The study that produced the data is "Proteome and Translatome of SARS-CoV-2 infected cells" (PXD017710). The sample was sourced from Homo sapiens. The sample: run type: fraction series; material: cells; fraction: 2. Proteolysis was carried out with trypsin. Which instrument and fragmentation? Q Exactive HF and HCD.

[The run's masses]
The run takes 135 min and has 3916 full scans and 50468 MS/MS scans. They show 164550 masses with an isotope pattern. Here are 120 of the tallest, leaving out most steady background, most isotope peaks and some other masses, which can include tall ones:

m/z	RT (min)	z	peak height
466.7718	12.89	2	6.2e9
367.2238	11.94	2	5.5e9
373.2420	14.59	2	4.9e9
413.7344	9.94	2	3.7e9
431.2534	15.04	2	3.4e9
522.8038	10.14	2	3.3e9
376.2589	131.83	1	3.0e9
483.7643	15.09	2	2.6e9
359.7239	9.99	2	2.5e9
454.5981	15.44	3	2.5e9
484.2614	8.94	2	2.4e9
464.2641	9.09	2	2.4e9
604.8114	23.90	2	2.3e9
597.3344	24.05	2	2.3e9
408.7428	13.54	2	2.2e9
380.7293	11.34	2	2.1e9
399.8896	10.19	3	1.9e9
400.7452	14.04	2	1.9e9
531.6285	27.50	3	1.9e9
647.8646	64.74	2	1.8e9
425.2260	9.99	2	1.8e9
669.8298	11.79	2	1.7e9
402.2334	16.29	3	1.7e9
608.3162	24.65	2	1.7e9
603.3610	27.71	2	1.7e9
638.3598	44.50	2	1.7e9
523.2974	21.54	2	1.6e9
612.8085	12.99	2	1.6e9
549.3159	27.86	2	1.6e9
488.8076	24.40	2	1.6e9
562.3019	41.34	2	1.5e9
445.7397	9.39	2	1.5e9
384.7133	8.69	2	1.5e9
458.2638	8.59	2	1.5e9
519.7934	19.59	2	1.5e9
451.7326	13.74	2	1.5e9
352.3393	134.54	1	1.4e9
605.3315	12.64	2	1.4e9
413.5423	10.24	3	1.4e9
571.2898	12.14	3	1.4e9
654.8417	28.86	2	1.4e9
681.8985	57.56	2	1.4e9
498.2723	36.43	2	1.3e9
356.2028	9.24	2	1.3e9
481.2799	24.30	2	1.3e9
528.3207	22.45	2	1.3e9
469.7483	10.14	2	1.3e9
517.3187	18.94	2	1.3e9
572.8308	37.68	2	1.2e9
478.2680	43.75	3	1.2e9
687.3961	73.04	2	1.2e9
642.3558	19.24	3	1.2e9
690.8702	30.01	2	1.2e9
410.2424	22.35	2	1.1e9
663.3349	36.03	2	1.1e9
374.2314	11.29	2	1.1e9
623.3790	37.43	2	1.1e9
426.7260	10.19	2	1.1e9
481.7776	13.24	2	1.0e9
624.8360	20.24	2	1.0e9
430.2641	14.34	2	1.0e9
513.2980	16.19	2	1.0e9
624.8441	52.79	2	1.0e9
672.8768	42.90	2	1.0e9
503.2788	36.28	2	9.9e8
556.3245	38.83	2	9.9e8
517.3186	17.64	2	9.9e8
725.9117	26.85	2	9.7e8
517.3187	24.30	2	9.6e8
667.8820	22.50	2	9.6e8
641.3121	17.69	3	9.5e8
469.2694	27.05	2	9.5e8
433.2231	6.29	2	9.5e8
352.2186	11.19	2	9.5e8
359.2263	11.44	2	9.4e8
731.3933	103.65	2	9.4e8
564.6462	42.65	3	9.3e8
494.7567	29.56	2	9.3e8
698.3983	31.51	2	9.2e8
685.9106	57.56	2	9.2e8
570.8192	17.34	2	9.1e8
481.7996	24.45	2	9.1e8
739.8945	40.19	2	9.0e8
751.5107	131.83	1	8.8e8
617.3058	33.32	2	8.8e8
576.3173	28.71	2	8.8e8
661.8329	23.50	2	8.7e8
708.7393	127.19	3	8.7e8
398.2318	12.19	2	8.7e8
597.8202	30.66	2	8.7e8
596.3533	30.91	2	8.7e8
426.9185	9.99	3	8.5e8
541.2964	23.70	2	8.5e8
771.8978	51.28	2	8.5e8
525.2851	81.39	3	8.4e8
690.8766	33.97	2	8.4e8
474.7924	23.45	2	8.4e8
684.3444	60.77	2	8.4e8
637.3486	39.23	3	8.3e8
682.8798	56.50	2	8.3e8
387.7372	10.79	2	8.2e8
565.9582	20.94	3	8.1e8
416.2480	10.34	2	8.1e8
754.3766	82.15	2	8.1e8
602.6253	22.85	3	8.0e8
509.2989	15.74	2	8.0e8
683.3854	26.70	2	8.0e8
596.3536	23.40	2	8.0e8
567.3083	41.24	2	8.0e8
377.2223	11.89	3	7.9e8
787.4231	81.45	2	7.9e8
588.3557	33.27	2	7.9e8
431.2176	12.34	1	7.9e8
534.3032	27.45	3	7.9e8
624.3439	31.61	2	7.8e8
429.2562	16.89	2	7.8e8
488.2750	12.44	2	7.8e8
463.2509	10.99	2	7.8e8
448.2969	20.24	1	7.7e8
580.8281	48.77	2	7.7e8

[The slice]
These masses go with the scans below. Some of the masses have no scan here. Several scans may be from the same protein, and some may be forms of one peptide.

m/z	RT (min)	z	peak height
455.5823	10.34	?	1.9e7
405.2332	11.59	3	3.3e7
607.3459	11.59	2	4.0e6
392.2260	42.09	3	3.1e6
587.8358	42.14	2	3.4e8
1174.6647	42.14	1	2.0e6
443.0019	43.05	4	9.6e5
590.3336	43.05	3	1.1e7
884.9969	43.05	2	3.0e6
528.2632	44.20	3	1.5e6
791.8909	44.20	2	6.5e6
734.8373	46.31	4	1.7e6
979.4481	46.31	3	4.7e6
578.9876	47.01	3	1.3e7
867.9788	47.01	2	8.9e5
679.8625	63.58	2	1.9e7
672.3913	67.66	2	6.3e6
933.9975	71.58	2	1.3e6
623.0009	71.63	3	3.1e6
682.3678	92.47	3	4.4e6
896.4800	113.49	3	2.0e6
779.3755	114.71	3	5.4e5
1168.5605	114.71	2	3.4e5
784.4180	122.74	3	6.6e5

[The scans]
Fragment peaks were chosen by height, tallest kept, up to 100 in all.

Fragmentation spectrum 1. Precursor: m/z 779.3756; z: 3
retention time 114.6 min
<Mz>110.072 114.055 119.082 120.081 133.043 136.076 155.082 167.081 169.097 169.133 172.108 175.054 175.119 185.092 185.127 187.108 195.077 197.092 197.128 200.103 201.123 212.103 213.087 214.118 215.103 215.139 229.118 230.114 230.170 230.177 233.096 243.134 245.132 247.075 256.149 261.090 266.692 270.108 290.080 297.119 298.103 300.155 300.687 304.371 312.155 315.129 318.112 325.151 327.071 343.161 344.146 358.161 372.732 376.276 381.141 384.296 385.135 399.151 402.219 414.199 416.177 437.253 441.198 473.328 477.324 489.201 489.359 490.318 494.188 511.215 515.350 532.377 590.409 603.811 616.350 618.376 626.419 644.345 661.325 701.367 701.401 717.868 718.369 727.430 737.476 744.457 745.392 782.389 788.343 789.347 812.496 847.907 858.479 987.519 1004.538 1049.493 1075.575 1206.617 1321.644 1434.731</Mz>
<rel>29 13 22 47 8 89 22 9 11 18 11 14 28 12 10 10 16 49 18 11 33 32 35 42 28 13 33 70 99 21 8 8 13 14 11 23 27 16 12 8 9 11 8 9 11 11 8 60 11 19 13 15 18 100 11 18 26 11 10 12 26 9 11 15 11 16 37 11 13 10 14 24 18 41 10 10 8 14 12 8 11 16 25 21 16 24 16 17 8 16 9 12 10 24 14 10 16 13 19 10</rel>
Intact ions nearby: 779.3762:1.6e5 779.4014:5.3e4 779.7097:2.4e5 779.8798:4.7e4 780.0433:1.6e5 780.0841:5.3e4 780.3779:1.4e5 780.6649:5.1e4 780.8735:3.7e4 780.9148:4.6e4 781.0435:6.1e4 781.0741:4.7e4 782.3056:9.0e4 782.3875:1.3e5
Best hit: [Acetyl]-ATQADLMELDMAMEPDRK[TMT6plex] 99%
Peak identities: 376.276 = y1, 230.170 = intact tag, 325.151 = b3-H2O, 197.092 = b2-H2O, 603.811 = y8++, 215.103 = b2, 266.692 = y2++, 416.177 = int(TQAD), 718.369 = y10++ isotope, 532.377 = y2, 987.519 = y6-NH3, 744.457 = y4, 727.430 = y4-NH3, 343.161 = b3, 1321.644 = y9, 372.732 = y4++, 782.389 = y11++, 489.201 = int(DLME), 717.868 = y10++, 1075.575 = y7, 358.161 = int(ELD), 1004.538 = y6, 515.350 = y2-NH3, 1206.617 = y8, 114.055 = b1, 414.199 = b4, 661.325 = y9++, 847.907 = y12++, 300.155 = int(ADL), 315.129 = int(QAD), 1434.731 = y10, 511.215 = b5-H2O, 187.108 = a2, 437.253 = y5++, 318.112 = int(DMA)

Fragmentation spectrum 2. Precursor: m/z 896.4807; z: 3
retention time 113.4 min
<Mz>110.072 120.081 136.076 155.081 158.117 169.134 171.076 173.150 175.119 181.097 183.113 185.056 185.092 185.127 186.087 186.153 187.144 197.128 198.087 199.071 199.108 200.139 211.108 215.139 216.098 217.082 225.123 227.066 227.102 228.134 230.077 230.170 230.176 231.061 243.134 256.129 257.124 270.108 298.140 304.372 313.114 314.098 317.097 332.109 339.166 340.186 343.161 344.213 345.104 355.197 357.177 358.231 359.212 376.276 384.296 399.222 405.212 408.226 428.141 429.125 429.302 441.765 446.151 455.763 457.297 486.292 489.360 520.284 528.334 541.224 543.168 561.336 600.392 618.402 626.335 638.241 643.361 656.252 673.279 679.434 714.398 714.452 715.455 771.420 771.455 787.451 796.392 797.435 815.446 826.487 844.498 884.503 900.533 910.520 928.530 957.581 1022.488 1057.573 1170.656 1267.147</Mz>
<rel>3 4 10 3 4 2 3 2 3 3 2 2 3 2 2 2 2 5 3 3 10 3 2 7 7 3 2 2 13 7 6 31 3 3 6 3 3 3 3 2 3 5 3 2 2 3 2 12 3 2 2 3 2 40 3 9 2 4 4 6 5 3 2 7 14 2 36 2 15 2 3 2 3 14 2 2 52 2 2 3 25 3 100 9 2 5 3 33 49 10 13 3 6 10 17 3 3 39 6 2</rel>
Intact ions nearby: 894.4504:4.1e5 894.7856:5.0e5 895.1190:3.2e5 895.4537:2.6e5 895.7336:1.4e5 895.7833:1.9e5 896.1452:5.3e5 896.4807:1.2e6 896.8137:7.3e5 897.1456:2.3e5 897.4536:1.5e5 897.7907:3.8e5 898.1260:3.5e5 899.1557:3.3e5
Best hit: [TMT6plex]-NLADATIEINTDDNLEPELK[TMT6plex] with an M+1 precursor 99%
Peak identities: 715.455 = y4, 643.361 = b4, 815.446 = b6, 376.276 = y1, 1057.573 = b8, 489.360 = y2, 797.435 = b6-H2O, 230.170 = intact tag, 714.398 = b5, 928.530 = b7, 528.334 = b3, 618.402 = y3, 457.297 = b2, 844.498 = y5, 227.102 = int(EP), 344.213 = b1, 199.108 = int(EP-CO), 910.520 = b7-H2O, 826.487 = y5-H2O, 216.098 = int(NT), 228.134 = int(IN), 215.139 = int(TI), 1170.656 = b9, 900.533 = a7, 243.134 = int(IE), 230.077 = int(DN), 429.302 = a2, 197.128 = int(TI-H2O), 314.098 = int(TDD-H2O), 787.451 = a6, 199.071 = int(TD-H2O), 358.231 = y4++, 231.061 = int(DD), 957.581 = y6, 600.392 = y3-H2O, 217.082 = int(TD), 200.139 = int(IN-CO), 340.186 = int(LEP), 345.104 = int(DDN), 198.087 = int(NT-H2O), 187.144 = int(TI-CO), 343.161 = int(DNL), 185.127 = int(LA), 225.123 = int(IE-H2O), 446.151 = int(NTDD), 626.335 = b4-NH3, 332.109 = int(TDD), 339.166 = int(EIN-H2O), 357.177 = int(EIN)

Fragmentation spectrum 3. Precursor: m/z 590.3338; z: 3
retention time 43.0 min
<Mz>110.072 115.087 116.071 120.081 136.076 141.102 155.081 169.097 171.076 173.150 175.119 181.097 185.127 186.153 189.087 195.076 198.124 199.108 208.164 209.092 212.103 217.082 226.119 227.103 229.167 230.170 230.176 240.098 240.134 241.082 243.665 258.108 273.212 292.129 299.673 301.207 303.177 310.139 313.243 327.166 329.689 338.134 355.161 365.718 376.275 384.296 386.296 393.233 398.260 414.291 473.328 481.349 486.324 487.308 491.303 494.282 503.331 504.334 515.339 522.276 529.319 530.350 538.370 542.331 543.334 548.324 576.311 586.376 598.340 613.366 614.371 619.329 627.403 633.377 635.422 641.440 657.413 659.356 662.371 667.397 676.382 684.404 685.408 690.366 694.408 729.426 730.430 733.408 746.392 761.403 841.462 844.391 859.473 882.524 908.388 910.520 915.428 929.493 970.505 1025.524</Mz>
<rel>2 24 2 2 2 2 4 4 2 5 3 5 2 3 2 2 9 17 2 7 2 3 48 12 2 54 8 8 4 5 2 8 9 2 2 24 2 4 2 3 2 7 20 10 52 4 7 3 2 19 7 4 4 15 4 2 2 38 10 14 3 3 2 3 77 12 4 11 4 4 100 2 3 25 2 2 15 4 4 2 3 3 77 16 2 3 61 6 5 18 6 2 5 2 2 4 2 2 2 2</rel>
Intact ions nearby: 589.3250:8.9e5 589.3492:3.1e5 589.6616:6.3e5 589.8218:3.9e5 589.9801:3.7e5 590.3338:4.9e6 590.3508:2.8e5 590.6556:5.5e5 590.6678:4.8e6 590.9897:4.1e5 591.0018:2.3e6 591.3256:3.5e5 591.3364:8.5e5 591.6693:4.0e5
Best hit: [TMT6plex]-AIEAAPQEPEQK[TMT6plex] 99%
Peak identities: 614.371 = b4, 685.408 = b5, 543.334 = b3, 730.430 = y4, 230.170 = intact tag, 376.275 = y1, 226.119 = int(PQ), 504.334 = y2, 633.377 = y3, 301.207 = b1, 355.161 = int(PQE), 414.291 = b2, 199.108 = int(EP-CO), 487.308 = y2-NH3, 657.413 = a5, 227.103 = int(EP), 586.376 = a4, 515.339 = a3, 365.718 = y4++, 273.212 = a1, 198.124 = int(PQ-CO), 258.108 = int(QE), 240.098 = int(QE-H2O), 386.296 = a2, 209.092 = int(EP-H2O), 841.462 = y5-H2O, 859.473 = y5, 169.097 = int(AP), 910.520 = b7, 486.324 = y2-H2O, 240.134 = int(AAP), 141.102 = int(AP-CO), 970.505 = y6-NH3, 667.397 = b5-H2O, 882.524 = a7

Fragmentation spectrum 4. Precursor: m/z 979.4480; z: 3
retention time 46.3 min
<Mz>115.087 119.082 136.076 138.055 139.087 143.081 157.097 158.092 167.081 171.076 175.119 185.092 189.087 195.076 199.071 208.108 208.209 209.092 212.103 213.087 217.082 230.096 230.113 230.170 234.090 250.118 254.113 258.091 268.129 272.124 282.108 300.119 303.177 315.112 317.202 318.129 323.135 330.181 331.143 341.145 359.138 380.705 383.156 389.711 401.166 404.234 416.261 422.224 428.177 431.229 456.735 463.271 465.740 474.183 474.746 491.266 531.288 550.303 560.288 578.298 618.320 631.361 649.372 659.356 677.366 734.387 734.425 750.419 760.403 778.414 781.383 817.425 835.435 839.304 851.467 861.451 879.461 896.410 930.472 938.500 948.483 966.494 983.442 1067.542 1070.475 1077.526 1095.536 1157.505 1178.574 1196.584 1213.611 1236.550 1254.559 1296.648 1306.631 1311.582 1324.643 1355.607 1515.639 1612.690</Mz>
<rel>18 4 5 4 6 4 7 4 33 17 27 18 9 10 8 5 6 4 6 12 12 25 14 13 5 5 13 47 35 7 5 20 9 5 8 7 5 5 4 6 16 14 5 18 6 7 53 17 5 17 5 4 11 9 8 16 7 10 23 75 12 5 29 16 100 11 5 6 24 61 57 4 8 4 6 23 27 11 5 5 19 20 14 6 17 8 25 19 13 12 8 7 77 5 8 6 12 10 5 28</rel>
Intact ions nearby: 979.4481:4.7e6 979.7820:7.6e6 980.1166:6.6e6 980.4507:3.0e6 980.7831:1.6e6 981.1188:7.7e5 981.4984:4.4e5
Best hit: [TMT6plex]-SSSSVTTSETQPC[Carbamidomethyl]TPSSSDYSDLQR 99%
Peak identities: 677.366 = b5, 1254.559 = y11, 578.298 = b4, 778.414 = b6, 781.383 = y6, 416.261 = y3, 258.091 = int(PC[Carbamidomethyl]), 167.081 = int(PS-H2O), 649.372 = a5, 1612.690 = y14, 879.461 = b7, 175.119 = y1, 1095.536 = b9, 230.096 = int(PC[Carbamidomethyl]-CO), 760.403 = b6-H2O, 560.288 = b4-H2O, 861.451 = b7-H2O, 300.119 = int(TSE-H2O), 966.494 = b8, 948.483 = b8-H2O, 1157.505 = y10, 185.092 = int(PS), 171.076 = int(TS-H2O), 1070.475 = y9, 359.138 = int(PC[Carbamidomethyl]T), 491.266 = b3, 659.356 = b5-H2O, 983.442 = y8, 230.113 = int(TQ), 230.170 = intact tag, 1178.574 = b10-H2O, 254.113 = int(PSS-H2O), 618.320 = y5, 1196.584 = b10, 217.082 = int(SE), 1324.643 = b11, 896.410 = y7, 1355.607 = y12, 550.303 = a4, 189.087 = int(TS), 303.177 = y2, 474.183 = int(PSSSD), 317.202 = b1, 199.071 = int(SE-H2O), 1077.526 = b9-H2O, 1306.631 = b11-H2O, 404.234 = b2, 157.097 = int(PS-CO), 1236.550 = y11-H2O, 318.129 = int(TSE), 531.288 = y4, 272.124 = int(PSS), 212.103 = int(TQ-H2O), 1067.542 = a9, 750.419 = a6, 851.467 = a7, 938.500 = a8, 136.076 = Y immonium, 1515.639 = y13, 1296.648 = a11, 158.092 = y1-NH3, 463.271 = a3

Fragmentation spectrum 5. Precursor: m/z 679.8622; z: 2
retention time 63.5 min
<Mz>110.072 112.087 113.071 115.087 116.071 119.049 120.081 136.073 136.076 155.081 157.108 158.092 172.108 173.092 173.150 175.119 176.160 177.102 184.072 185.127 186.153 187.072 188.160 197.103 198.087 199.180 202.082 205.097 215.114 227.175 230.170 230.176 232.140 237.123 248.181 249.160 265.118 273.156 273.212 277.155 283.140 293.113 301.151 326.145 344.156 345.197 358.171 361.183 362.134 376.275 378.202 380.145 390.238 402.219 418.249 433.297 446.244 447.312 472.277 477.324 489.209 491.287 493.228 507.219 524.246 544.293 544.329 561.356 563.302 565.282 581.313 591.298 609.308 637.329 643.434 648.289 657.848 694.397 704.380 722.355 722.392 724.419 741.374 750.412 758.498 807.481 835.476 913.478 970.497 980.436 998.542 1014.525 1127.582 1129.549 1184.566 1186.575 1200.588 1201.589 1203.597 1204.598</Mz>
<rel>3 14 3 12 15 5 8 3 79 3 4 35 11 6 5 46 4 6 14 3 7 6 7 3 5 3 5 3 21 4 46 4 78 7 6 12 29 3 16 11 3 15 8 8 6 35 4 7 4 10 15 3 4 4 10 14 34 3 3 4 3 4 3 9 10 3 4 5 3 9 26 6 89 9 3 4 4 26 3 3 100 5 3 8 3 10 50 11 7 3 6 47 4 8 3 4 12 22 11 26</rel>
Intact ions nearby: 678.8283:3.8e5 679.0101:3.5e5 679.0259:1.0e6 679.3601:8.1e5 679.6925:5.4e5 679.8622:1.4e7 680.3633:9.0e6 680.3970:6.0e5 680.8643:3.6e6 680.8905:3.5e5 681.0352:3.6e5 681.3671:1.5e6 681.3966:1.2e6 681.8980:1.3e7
Best hit: [TMT6plex]-DTYLLYEGR 99%
Peak identities: 722.392 = b4, 609.308 = b3, 136.076 = Y immonium, 232.140 = y2, 835.476 = b5, 1014.525 = y8, 175.119 = y1, 230.170 = intact tag, 158.092 = y1-NH3, 345.197 = b1, 446.244 = b2, 265.118 = int(TY), 581.313 = a3, 694.397 = a4, 215.114 = y2-NH3, 293.113 = int(YE), 378.202 = int(TYL), 112.087 = R-NH3 immonium, 249.160 = int(YL-CO), 913.478 = y7, 277.155 = int(YL), 524.246 = y4, 807.481 = a5, 418.249 = a2, 637.329 = y5, 507.219 = y4-NH3, 750.412 = y6, 361.183 = y3, 237.123 = int(TY-CO), 344.156 = y3-NH3, 998.542 = b6, 187.072 = int(EG), 591.298 = b3-H2O, 227.175 = int(LL), 1127.582 = b7, 390.238 = int(YLL), 157.108 = y1-H2O, 491.287 = int(TYLL), 199.180 = int(LL-CO), 704.380 = b4-H2O

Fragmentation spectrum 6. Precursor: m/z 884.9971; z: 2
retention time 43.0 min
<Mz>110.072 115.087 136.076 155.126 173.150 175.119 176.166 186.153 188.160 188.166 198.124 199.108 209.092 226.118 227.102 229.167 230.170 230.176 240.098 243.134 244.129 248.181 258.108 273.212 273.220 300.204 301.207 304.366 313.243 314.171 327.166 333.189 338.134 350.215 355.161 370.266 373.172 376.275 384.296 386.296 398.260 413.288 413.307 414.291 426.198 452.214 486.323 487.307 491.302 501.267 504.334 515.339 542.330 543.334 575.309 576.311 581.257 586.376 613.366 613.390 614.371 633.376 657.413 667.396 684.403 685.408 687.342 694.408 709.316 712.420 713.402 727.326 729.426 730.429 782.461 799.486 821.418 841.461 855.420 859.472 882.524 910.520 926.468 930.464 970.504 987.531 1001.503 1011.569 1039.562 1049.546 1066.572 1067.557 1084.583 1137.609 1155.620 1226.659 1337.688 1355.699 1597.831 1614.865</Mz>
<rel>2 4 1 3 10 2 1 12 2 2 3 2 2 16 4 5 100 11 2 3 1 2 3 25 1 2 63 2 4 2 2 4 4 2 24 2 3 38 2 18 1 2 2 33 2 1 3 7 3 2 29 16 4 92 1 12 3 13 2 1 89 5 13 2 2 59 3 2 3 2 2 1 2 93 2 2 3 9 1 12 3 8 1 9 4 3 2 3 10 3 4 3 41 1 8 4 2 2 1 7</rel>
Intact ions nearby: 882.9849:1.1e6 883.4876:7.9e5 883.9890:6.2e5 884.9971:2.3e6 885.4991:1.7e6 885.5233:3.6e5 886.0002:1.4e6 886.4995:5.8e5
Same neutral mass as scan 3, in a different charge state and at about the same time. Recurring here: scan 3's b4, b5, b7, y1, y2, y3, y4 and y5.
Best hit: [TMT6plex]-AIEAAPQEPEQK[TMT6plex] 99%
Peak identities: 230.170 = intact tag, 730.429 = y4, 543.334 = b3, 614.371 = b4, 301.207 = b1, 685.408 = b5, 1084.583 = y7, 376.275 = y1, 414.291 = b2, 504.334 = y2, 273.212 = a1, 355.161 = int(PQE), 386.296 = a2, 515.339 = a3, 226.118 = int(PQ), 586.376 = a4, 657.413 = a5, 859.472 = y5, 1039.562 = b8, 841.461 = y5-H2O, 1155.620 = y8, 910.520 = b7, 487.307 = y2-NH3, 633.376 = y3, 970.504 = y6-NH3, 227.102 = int(EP), 1226.659 = y9, 1066.572 = y7-H2O, 709.316 = int(PQEPEQ), 1067.557 = y7-NH3, 258.108 = int(QE), 987.531 = y6, 198.124 = int(PQ-CO), 1011.569 = a8, 486.323 = y2-H2O, 882.524 = a7, 243.134 = int(IE), 581.257 = int(PQEPE), 1355.699 = y10, 209.092 = int(EP-H2O), 240.098 = int(QE-H2O), 712.420 = y4-H2O, 426.198 = int(APQE), 713.402 = y4-NH3, 782.461 = b6, 199.108 = int(EP-CO), 667.396 = b5-H2O, 1337.688 = y10-H2O, 314.171 = int(IEA), 452.214 = int(PQEP), 1137.609 = y8-H2O

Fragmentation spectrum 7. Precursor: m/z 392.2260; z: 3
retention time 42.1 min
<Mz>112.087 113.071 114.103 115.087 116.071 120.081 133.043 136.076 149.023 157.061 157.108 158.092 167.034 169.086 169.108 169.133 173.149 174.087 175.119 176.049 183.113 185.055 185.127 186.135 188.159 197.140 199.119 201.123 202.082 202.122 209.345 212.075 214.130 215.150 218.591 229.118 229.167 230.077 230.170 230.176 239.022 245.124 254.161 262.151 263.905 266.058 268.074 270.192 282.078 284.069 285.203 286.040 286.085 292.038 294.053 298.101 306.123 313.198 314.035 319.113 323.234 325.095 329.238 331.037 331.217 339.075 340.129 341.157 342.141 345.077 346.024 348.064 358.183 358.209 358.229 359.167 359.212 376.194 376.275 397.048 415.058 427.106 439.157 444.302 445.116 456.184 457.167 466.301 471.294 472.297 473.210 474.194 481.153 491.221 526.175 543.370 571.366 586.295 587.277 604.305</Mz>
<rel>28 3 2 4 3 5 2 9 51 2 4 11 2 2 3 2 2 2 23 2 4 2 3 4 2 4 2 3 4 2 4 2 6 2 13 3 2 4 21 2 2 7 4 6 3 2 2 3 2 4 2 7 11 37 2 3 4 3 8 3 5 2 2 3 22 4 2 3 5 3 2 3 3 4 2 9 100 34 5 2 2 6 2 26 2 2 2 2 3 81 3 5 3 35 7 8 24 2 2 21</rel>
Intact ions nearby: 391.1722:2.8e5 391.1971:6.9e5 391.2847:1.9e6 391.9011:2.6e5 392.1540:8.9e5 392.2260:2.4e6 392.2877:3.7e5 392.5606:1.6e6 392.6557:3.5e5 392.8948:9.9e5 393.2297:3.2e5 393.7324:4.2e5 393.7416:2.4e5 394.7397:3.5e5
Best hit: [TMT6plex]-ELVLDNSR 99%
Peak identities: 359.212 = b1, 472.297 = b2, 491.221 = y4, 376.194 = y3, 112.087 = R-NH3 immonium, 444.302 = a2, 571.366 = b3, 175.119 = y1, 331.217 = a1, 230.170 = intact tag, 604.305 = y5, 158.092 = y1-NH3, 359.167 = y3-NH3, 543.370 = a3, 245.124 = y2-NH3, 262.151 = y2, 474.194 = y4-NH3, 230.077 = int(DN), 202.082 = int(NS), 157.108 = y1-H2O, 229.118 = int(LD), 358.183 = y3-H2O, 201.123 = int(LD-CO), 473.210 = y4-H2O, 587.277 = y5-NH3, 586.295 = y5-H2O, 174.087 = int(NS-CO)

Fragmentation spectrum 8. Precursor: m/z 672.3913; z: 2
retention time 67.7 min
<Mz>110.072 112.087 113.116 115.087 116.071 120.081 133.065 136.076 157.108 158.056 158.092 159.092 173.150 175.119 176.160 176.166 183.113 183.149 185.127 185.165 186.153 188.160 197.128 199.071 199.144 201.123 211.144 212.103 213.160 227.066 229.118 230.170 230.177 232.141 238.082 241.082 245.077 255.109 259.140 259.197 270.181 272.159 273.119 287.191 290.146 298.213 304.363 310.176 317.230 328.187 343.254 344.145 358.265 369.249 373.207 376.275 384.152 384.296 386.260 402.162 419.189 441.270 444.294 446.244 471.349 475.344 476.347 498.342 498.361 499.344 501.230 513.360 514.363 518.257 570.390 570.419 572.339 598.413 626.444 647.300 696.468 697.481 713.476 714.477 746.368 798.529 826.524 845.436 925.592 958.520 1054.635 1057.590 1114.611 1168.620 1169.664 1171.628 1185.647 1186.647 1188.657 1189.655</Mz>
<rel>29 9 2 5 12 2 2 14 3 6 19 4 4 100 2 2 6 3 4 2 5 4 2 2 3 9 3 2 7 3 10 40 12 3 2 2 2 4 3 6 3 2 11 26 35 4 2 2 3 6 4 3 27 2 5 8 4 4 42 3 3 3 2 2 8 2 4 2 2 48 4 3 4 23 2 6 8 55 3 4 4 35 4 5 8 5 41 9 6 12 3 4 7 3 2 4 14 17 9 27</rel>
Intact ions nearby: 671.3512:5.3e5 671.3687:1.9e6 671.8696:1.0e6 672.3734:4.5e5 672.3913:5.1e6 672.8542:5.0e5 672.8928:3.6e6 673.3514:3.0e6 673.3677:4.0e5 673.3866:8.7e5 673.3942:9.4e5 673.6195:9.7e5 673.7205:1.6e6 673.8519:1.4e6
Best hit: [TMT6plex]-GVIVVEVEDR 99%
Peak identities: 175.119 = y1, 598.413 = b4, 499.344 = b3, 386.260 = b2, 826.524 = b6, 230.170 = intact tag, 290.146 = y2, 697.481 = b5, 358.265 = a2, 287.191 = b1, 518.257 = y4, 158.092 = y1-NH3, 958.520 = y8, 273.119 = y2-NH3, 229.118 = int(VE), 201.123 = int(VE-CO), 845.436 = y7, 112.087 = R-NH3 immonium, 471.349 = a3, 746.368 = y6, 213.160 = int(VI), 570.419 = a4, 328.187 = int(VVE), 925.592 = b7, 259.197 = a1, 798.529 = a6, 1057.590 = y9, 501.230 = y4-NH3, 647.300 = y5, 199.144 = int(VV), 402.162 = y3-NH3, 441.270 = int(IVVE), 157.108 = y1-H2O, 1054.635 = b8, 419.189 = y3, 227.066 = int(ED-H2O), 344.145 = int(VED), 185.165 = int(VI-CO), 245.077 = int(ED), 310.176 = int(VVE-H2O), 1169.664 = b9

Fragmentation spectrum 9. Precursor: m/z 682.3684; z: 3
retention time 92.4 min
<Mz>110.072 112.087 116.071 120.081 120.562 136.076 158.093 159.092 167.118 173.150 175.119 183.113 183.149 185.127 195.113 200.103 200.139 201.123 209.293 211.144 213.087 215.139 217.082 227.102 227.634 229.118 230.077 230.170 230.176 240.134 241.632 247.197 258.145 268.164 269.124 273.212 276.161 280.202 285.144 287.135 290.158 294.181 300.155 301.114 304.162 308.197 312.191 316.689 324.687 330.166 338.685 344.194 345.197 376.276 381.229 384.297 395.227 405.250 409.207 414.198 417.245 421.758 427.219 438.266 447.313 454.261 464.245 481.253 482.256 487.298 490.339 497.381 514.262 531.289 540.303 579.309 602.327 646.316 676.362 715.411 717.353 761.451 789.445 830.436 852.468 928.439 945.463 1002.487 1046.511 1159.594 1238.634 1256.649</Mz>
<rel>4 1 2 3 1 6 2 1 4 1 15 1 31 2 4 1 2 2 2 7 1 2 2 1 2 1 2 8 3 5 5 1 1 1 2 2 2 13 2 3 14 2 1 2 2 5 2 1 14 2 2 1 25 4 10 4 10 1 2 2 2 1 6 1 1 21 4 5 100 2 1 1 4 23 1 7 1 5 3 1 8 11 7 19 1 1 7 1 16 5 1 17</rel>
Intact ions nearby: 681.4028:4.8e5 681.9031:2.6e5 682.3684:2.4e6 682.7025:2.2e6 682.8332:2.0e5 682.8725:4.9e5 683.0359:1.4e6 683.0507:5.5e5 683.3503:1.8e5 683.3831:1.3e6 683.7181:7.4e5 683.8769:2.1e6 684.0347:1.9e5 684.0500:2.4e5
Best hit: [TMT6plex]-DHPPIPITDLADNIER 99%
Peak identities: 482.256 = b2, 183.149 = int(PI-CO), 345.197 = b1, 531.289 = y4, 454.261 = a2, 830.436 = y7, 1256.649 = y11, 1046.511 = y9, 175.119 = y1, 290.158 = b3++, 761.451 = a5, 395.227 = b5++, 717.353 = y6, 230.170 = intact tag, 579.309 = b3, 789.445 = b5, 945.463 = y8, 211.144 = int(PI), 427.219 = int(PITD), 241.632 = b2++, 308.197 = int(PPI), 646.316 = y5, 1159.594 = y10, 464.245 = b2-H2O, 110.072 = H immonium, 167.118 = int(PP-CO), 514.262 = y4-NH3, 195.113 = int(PP), 676.362 = b4, 287.135 = y2-NH3, 338.685 = b4++, 201.123 = int(DL-CO), 304.162 = y2, 294.181 = int(PIT-H2O), 158.093 = y1-NH3, 217.082 = int(TD), 330.166 = int(ITD), 230.077 = int(DN), 215.139 = int(IT), 414.198 = int(LADN), 312.191 = int(PIT), 417.245 = y3, 301.114 = int(ADN), 185.127 = int(LA), 928.439 = y8-NH3, 112.087 = R-NH3 immonium, 405.250 = int(PPIP), 1238.634 = y11-H2O, 300.155 = int(DLA), 540.303 = int(PITDL), 229.118 = int(DL)

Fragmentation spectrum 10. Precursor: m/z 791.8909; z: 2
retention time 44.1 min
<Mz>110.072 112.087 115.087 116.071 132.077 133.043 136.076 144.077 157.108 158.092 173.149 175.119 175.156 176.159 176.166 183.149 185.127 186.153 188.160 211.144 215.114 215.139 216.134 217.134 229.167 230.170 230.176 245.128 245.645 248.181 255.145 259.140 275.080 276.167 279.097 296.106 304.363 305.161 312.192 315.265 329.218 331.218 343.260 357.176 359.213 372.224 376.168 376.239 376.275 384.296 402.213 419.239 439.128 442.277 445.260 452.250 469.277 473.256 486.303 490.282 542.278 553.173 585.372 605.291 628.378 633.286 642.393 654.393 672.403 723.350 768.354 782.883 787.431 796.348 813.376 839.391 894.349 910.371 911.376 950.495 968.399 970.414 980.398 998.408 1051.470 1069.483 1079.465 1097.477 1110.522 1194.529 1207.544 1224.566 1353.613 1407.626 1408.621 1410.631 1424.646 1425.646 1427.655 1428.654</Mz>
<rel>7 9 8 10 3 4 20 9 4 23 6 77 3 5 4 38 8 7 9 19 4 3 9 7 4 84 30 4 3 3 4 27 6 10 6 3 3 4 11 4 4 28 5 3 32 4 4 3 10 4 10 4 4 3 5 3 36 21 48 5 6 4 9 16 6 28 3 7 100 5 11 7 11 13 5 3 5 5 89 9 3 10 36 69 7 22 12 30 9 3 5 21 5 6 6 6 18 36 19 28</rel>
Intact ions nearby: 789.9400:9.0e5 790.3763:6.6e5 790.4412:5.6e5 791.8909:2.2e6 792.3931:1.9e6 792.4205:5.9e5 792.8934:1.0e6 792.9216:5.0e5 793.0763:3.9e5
Best hit: [TMT6plex]-ENC[Carbamidomethyl]YDSVPITR 99%
Peak identities: 672.403 = y6, 911.376 = b5, 230.170 = intact tag, 175.119 = y1, 998.408 = b6, 486.303 = y4, 183.149 = int(PI-CO), 469.277 = y4-NH3, 980.398 = b6-H2O, 359.213 = b1, 1097.477 = b7, 331.218 = a1, 633.286 = b3, 259.140 = y2-NH3, 158.092 = y1-NH3, 1069.483 = a7, 1224.566 = y10, 473.256 = b2, 136.076 = Y immonium, 211.144 = int(PI), 605.291 = a3, 796.348 = b4, 1079.465 = b7-H2O, 787.431 = y7, 312.192 = int(PIT), 768.354 = a4, 276.167 = y2, 970.414 = a6, 1110.522 = y9, 585.372 = y5, 950.495 = y8, 112.087 = R-NH3 immonium, 782.883 = p-H2O++, 654.393 = y6-H2O, 275.080 = int(NC[Carbamidomethyl]), 279.097 = int(YD), 894.349 = b5-NH3, 1207.544 = y10-NH3, 445.260 = a2, 372.224 = y3-NH3, 553.173 = int(NC[Carbamidomethyl]YD), 439.128 = int(C[Carbamidomethyl]YD), 157.108 = y1-H2O, 133.043 = C(cam) immonium, 215.139 = int(IT), 1194.529 = b8

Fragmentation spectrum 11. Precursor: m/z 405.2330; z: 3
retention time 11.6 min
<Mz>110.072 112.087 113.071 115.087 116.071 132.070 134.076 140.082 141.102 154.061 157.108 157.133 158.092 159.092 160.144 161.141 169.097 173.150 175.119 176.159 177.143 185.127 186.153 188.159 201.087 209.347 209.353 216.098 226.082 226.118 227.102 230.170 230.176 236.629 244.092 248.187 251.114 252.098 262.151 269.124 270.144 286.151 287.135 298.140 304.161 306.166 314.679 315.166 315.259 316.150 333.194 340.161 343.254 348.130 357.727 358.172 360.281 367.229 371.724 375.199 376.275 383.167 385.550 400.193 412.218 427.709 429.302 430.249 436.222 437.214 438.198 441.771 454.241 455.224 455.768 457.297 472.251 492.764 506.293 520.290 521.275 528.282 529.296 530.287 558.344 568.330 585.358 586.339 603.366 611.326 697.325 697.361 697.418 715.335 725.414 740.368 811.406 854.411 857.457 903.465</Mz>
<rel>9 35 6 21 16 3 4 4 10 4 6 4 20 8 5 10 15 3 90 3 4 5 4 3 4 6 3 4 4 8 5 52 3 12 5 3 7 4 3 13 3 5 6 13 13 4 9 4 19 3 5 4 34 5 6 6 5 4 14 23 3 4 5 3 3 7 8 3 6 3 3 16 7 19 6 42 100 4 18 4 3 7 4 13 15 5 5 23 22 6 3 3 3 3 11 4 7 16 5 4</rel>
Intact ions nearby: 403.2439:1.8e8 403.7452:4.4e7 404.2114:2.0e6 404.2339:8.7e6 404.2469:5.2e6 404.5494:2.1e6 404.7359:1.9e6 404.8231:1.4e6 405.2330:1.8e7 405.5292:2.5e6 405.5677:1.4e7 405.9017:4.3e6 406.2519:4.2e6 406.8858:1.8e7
Best hit: [TMT6plex]-LNERPAER 99%
Peak identities: 472.251 = y4, 175.119 = y1, 230.170 = intact tag, 457.297 = b2, 112.087 = R-NH3 immonium, 343.254 = b1, 375.199 = y3, 586.339 = b3, 158.092 = y1-NH3, 455.224 = y4-NH3, 315.259 = a1, 854.411 = y7-NH3, 169.097 = int(PA), 558.344 = a3, 371.724 = b4++, 304.161 = y2, 298.140 = int(PAE), 236.629 = y4++, 725.414 = b4-NH3, 141.102 = int(PA-CO), 314.679 = y5++, 429.302 = a2, 427.709 = y7-NH3++, 454.241 = y4-H2O, 455.768 = b6++, 358.172 = y3-NH3, 611.326 = y5-NH3, 157.108 = y1-H2O, 287.135 = y2-NH3, 436.222 = y7++, 568.330 = b3-H2O, 286.151 = y2-H2O, 244.092 = int(NE), 740.368 = y6-NH3, 216.098 = int(NE-CO), 306.166 = y5-NH3++, 520.290 = b7++, 226.082 = int(NE-H2O), 201.087 = int(AE), 400.193 = int(NER)

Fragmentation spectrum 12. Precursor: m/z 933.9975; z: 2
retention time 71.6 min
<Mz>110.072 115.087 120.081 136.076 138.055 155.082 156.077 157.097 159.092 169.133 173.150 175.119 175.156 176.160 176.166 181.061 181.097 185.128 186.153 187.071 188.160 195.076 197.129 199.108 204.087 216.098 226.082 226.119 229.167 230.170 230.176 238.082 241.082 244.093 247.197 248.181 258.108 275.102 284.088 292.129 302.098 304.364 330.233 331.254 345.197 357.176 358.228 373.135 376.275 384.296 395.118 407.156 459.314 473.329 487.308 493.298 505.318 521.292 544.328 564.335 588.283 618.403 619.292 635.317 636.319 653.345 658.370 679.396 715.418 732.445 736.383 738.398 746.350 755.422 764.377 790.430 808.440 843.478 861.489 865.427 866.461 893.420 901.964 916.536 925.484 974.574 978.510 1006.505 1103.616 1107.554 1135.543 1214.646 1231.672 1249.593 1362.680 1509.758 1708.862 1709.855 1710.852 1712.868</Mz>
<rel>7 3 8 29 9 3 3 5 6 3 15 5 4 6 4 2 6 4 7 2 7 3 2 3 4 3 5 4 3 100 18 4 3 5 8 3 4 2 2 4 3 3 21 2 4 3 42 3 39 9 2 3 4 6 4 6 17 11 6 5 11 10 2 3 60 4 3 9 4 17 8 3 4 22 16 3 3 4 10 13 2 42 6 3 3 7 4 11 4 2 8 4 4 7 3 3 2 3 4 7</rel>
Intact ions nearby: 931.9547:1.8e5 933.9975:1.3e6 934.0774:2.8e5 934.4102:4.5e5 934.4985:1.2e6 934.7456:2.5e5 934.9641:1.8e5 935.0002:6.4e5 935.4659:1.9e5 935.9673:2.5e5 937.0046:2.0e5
Best hit: [TMT6plex]-QYDQEIENLEK[TMT6plex] 99%
Peak identities: 230.170 = intact tag, 636.319 = b3, 893.420 = b5, 358.228 = b1, 376.275 = y1, 136.076 = Y immonium, 330.233 = a1, 732.445 = y4, 505.318 = y2, 764.377 = b4, 865.427 = a5, 1006.505 = b6, 521.292 = b2, 618.403 = y3, 861.489 = y5, 1135.543 = b7, 736.383 = a4, 974.574 = y6, 1249.593 = b8, 493.298 = a2, 244.093 = int(DQ), 487.308 = y2-H2O, 1214.646 = y8-NH3, 843.478 = y5-H2O, 258.108 = int(QE), 715.418 = y4-NH3, 978.510 = a6, 1103.616 = y7, 1231.672 = y8, 357.176 = int(IEN), 1362.680 = b9, 373.135 = int(DQE), 407.156 = int(YDQ), 216.098 = int(DQ-CO), 925.484 = p-NH3++, 1509.758 = y10, 619.292 = b3-NH3, 1107.554 = a7

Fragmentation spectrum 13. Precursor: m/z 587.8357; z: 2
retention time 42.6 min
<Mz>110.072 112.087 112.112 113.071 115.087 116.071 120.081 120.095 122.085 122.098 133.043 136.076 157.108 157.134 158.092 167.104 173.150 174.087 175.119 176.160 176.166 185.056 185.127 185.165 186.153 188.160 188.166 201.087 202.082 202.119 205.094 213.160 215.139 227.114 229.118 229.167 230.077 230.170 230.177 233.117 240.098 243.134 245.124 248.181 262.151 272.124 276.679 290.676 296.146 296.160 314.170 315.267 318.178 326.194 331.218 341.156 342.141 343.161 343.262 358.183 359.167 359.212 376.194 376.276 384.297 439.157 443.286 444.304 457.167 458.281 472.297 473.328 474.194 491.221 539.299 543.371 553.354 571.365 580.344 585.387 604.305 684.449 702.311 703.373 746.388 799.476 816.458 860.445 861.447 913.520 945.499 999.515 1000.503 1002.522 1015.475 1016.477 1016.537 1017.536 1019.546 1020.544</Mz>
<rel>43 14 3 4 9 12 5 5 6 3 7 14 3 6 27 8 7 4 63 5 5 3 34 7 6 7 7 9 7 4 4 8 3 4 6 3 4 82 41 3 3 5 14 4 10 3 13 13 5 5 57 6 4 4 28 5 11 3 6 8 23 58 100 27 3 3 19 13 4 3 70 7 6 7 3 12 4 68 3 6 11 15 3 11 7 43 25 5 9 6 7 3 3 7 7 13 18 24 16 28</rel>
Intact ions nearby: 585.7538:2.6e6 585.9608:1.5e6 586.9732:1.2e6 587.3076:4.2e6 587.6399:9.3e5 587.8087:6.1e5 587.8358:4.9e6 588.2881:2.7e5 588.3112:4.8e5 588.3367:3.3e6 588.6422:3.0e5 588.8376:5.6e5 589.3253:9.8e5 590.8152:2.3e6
Same neutral mass as scan 7, in a different charge state and at about the same time. Shared peaks include that scan's b1, b2, b3, y1, y2, y3, y4 and y5.
Best hit: [TMT6plex]-ELVLDNSR 99%
Peak identities: 376.194 = y3, 230.170 = intact tag, 472.297 = b2, 571.365 = b3, 175.119 = y1, 359.212 = b1, 799.476 = b5, 331.218 = a1, 158.092 = y1-NH3, 816.458 = y7, 359.167 = y3-NH3, 684.449 = b4, 112.087 = R-NH3 immonium, 245.124 = y2-NH3, 444.304 = a2, 543.371 = a3, 604.305 = y5, 703.373 = y6, 262.151 = y2, 358.183 = y3-H2O, 213.160 = int(LV), 491.221 = y4, 202.082 = int(NS), 185.165 = int(LV-CO), 229.118 = int(LD), 913.520 = b6, 474.194 = y4-NH3, 230.077 = int(DN), 174.087 = int(NS-CO), 553.354 = b3-H2O, 343.161 = int(LDN), 157.108 = y1-H2O

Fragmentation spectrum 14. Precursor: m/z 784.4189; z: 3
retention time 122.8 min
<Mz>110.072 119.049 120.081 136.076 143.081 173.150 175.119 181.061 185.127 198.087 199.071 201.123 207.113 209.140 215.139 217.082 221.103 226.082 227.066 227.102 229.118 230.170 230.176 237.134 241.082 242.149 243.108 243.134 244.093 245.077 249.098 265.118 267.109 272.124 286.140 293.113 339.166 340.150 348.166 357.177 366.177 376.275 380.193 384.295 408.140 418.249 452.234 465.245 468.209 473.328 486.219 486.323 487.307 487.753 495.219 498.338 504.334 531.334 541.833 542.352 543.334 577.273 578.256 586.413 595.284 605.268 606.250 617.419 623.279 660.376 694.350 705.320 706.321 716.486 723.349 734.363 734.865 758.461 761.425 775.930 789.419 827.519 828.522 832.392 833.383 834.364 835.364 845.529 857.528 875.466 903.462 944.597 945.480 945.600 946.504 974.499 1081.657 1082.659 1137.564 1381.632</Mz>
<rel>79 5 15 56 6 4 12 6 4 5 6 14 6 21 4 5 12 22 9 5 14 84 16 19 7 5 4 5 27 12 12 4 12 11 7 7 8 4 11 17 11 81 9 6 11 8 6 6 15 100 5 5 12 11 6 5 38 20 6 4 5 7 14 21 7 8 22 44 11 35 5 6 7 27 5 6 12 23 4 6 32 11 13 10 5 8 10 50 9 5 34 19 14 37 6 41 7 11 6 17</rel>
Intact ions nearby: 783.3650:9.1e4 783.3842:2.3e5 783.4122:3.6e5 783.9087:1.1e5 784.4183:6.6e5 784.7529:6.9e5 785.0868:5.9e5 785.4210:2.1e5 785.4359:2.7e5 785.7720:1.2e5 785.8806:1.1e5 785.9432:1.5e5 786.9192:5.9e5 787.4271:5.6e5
Best hit: [TMT6plex]-STLEENAYEDIVGDLPK[TMT6plex] 99%
Peak identities: 473.328 = y2, 230.170 = intact tag, 376.275 = y1, 136.076 = Y immonium, 974.499 = b7, 660.376 = b4, 903.462 = b6, 789.419 = b5, 758.461 = y5, 586.413 = y3, 531.334 = b3, 1381.632 = b10, 408.140 = int(YED), 272.124 = int(VGD), 857.528 = y6, 418.249 = b2, 286.140 = int(GDL), 1137.564 = b8, 946.504 = a7, 486.219 = int(LEEN), 875.466 = a6, 761.425 = a5

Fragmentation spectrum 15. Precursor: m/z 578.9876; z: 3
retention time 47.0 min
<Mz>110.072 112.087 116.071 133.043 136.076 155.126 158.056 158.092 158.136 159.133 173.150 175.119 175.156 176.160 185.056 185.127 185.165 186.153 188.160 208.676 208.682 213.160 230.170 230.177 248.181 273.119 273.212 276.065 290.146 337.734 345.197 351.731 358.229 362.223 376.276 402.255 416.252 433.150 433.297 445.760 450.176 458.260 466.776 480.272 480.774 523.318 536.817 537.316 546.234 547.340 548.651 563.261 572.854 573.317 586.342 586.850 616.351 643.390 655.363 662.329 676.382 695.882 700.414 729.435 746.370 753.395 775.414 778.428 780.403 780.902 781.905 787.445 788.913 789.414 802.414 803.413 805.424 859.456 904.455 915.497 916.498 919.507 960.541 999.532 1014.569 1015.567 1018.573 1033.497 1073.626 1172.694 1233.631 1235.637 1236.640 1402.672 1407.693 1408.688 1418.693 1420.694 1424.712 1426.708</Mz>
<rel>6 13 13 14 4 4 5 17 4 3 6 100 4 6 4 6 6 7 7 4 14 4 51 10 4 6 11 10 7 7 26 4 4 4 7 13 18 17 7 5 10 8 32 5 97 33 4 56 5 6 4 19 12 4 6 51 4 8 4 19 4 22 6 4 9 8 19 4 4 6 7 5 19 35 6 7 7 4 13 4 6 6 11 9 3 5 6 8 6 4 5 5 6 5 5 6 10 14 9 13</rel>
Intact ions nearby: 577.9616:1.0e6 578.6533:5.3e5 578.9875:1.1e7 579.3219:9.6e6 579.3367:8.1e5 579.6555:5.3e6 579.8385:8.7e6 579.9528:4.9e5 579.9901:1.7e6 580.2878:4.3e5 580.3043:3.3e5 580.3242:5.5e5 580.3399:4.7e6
Best hit: [TMT6plex]-DK[TMT6plex]EEIVIC[Carbamidomethyl]DR 99%
Peak identities: 175.119 = y1, 480.774 = b4++, 537.316 = b5++, 230.170 = intact tag, 586.850 = b6++, 345.197 = b1, 695.882 = y9++, 563.261 = y4, 775.414 = y6, 662.329 = y5, 416.252 = b3++, 433.150 = y3-NH3, 158.092 = y1-NH3, 133.043 = C(cam) immonium, 112.087 = R-NH3 immonium, 904.455 = y7, 960.541 = b4, 276.065 = int(C[Carbamidomethyl]D), 450.176 = y3, 1033.497 = y8, 643.390 = b7++, 290.146 = y2, 273.119 = y2-NH3, 185.165 = int(IV-CO), 1073.626 = b5, 546.234 = y4-NH3, 573.317 = p-NH3+++, 729.435 = int(K[TMT6plex]EEI), 616.351 = int(K[TMT6plex]EE), 1172.694 = b6, 213.160 = int(IV), 351.731 = b2++

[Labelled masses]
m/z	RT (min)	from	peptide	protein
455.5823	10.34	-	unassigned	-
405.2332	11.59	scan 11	[TMT6plex]-LNERPAER	NAT10
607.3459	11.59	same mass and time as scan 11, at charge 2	[TMT6plex]-LNERPAER	NAT10
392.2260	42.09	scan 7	[TMT6plex]-ELVLDNSR	ANP32A
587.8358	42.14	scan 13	[TMT6plex]-ELVLDNSR	ANP32A
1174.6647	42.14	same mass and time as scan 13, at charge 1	[TMT6plex]-ELVLDNSR	ANP32A
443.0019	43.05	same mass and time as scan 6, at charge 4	[TMT6plex]-AIEAAPQEPEQK[TMT6plex]	FLYWCH2
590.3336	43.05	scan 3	[TMT6plex]-AIEAAPQEPEQK[TMT6plex]	FLYWCH2
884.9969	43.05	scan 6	[TMT6plex]-AIEAAPQEPEQK[TMT6plex]	FLYWCH2
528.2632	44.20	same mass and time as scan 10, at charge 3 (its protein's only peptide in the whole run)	[TMT6plex]-ENC[Carbamidomethyl]YDSVPITR	CORO2A (rests on one peptide)
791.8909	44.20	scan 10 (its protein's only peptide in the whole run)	[TMT6plex]-ENC[Carbamidomethyl]YDSVPITR	CORO2A (rests on one peptide)
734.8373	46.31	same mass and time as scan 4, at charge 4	[TMT6plex]-SSSSVTTSETQPC[Carbamidomethyl]TPSSSDYSDLQR	VASP
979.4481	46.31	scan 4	[TMT6plex]-SSSSVTTSETQPC[Carbamidomethyl]TPSSSDYSDLQR	VASP
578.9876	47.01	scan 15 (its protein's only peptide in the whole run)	[TMT6plex]-DK[TMT6plex]EEIVIC[Carbamidomethyl]DR	UBQLN4 (rests on one peptide)
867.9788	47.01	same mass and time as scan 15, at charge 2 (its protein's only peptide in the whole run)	[TMT6plex]-DK[TMT6plex]EEIVIC[Carbamidomethyl]DR	UBQLN4 (rests on one peptide)
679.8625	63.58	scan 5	[TMT6plex]-DTYLLYEGR	TACO1
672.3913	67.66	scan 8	[TMT6plex]-GVIVVEVEDR	TACO1
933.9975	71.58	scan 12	[TMT6plex]-QYDQEIENLEK[TMT6plex]	SLK
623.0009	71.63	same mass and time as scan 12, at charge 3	[TMT6plex]-QYDQEIENLEK[TMT6plex]	SLK
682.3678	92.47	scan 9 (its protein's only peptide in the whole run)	[TMT6plex]-DHPPIPITDLADNIER	PTPRF (rests on one peptide)
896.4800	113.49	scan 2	[TMT6plex]-NLADATIEINTDDNLEPELK[TMT6plex] with an M+1 precursor	VWA8
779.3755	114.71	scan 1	[Acetyl]-ATQADLMELDMAMEPDRK[TMT6plex]	CTNNB1
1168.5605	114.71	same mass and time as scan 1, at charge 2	[Acetyl]-ATQADLMELDMAMEPDRK[TMT6plex]	CTNNB1
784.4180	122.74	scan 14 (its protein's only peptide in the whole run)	[TMT6plex]-STLEENAYEDIVGDLPK[TMT6plex]	DENND2B (rests on one peptide)

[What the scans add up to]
- Scans 5 and 8: 2 peptides of Translational activator of cytochrome c oxidase 1 (TACO1, Q9BSH4). These scans cover residues 133-141 and 187-196 of its 297 residues.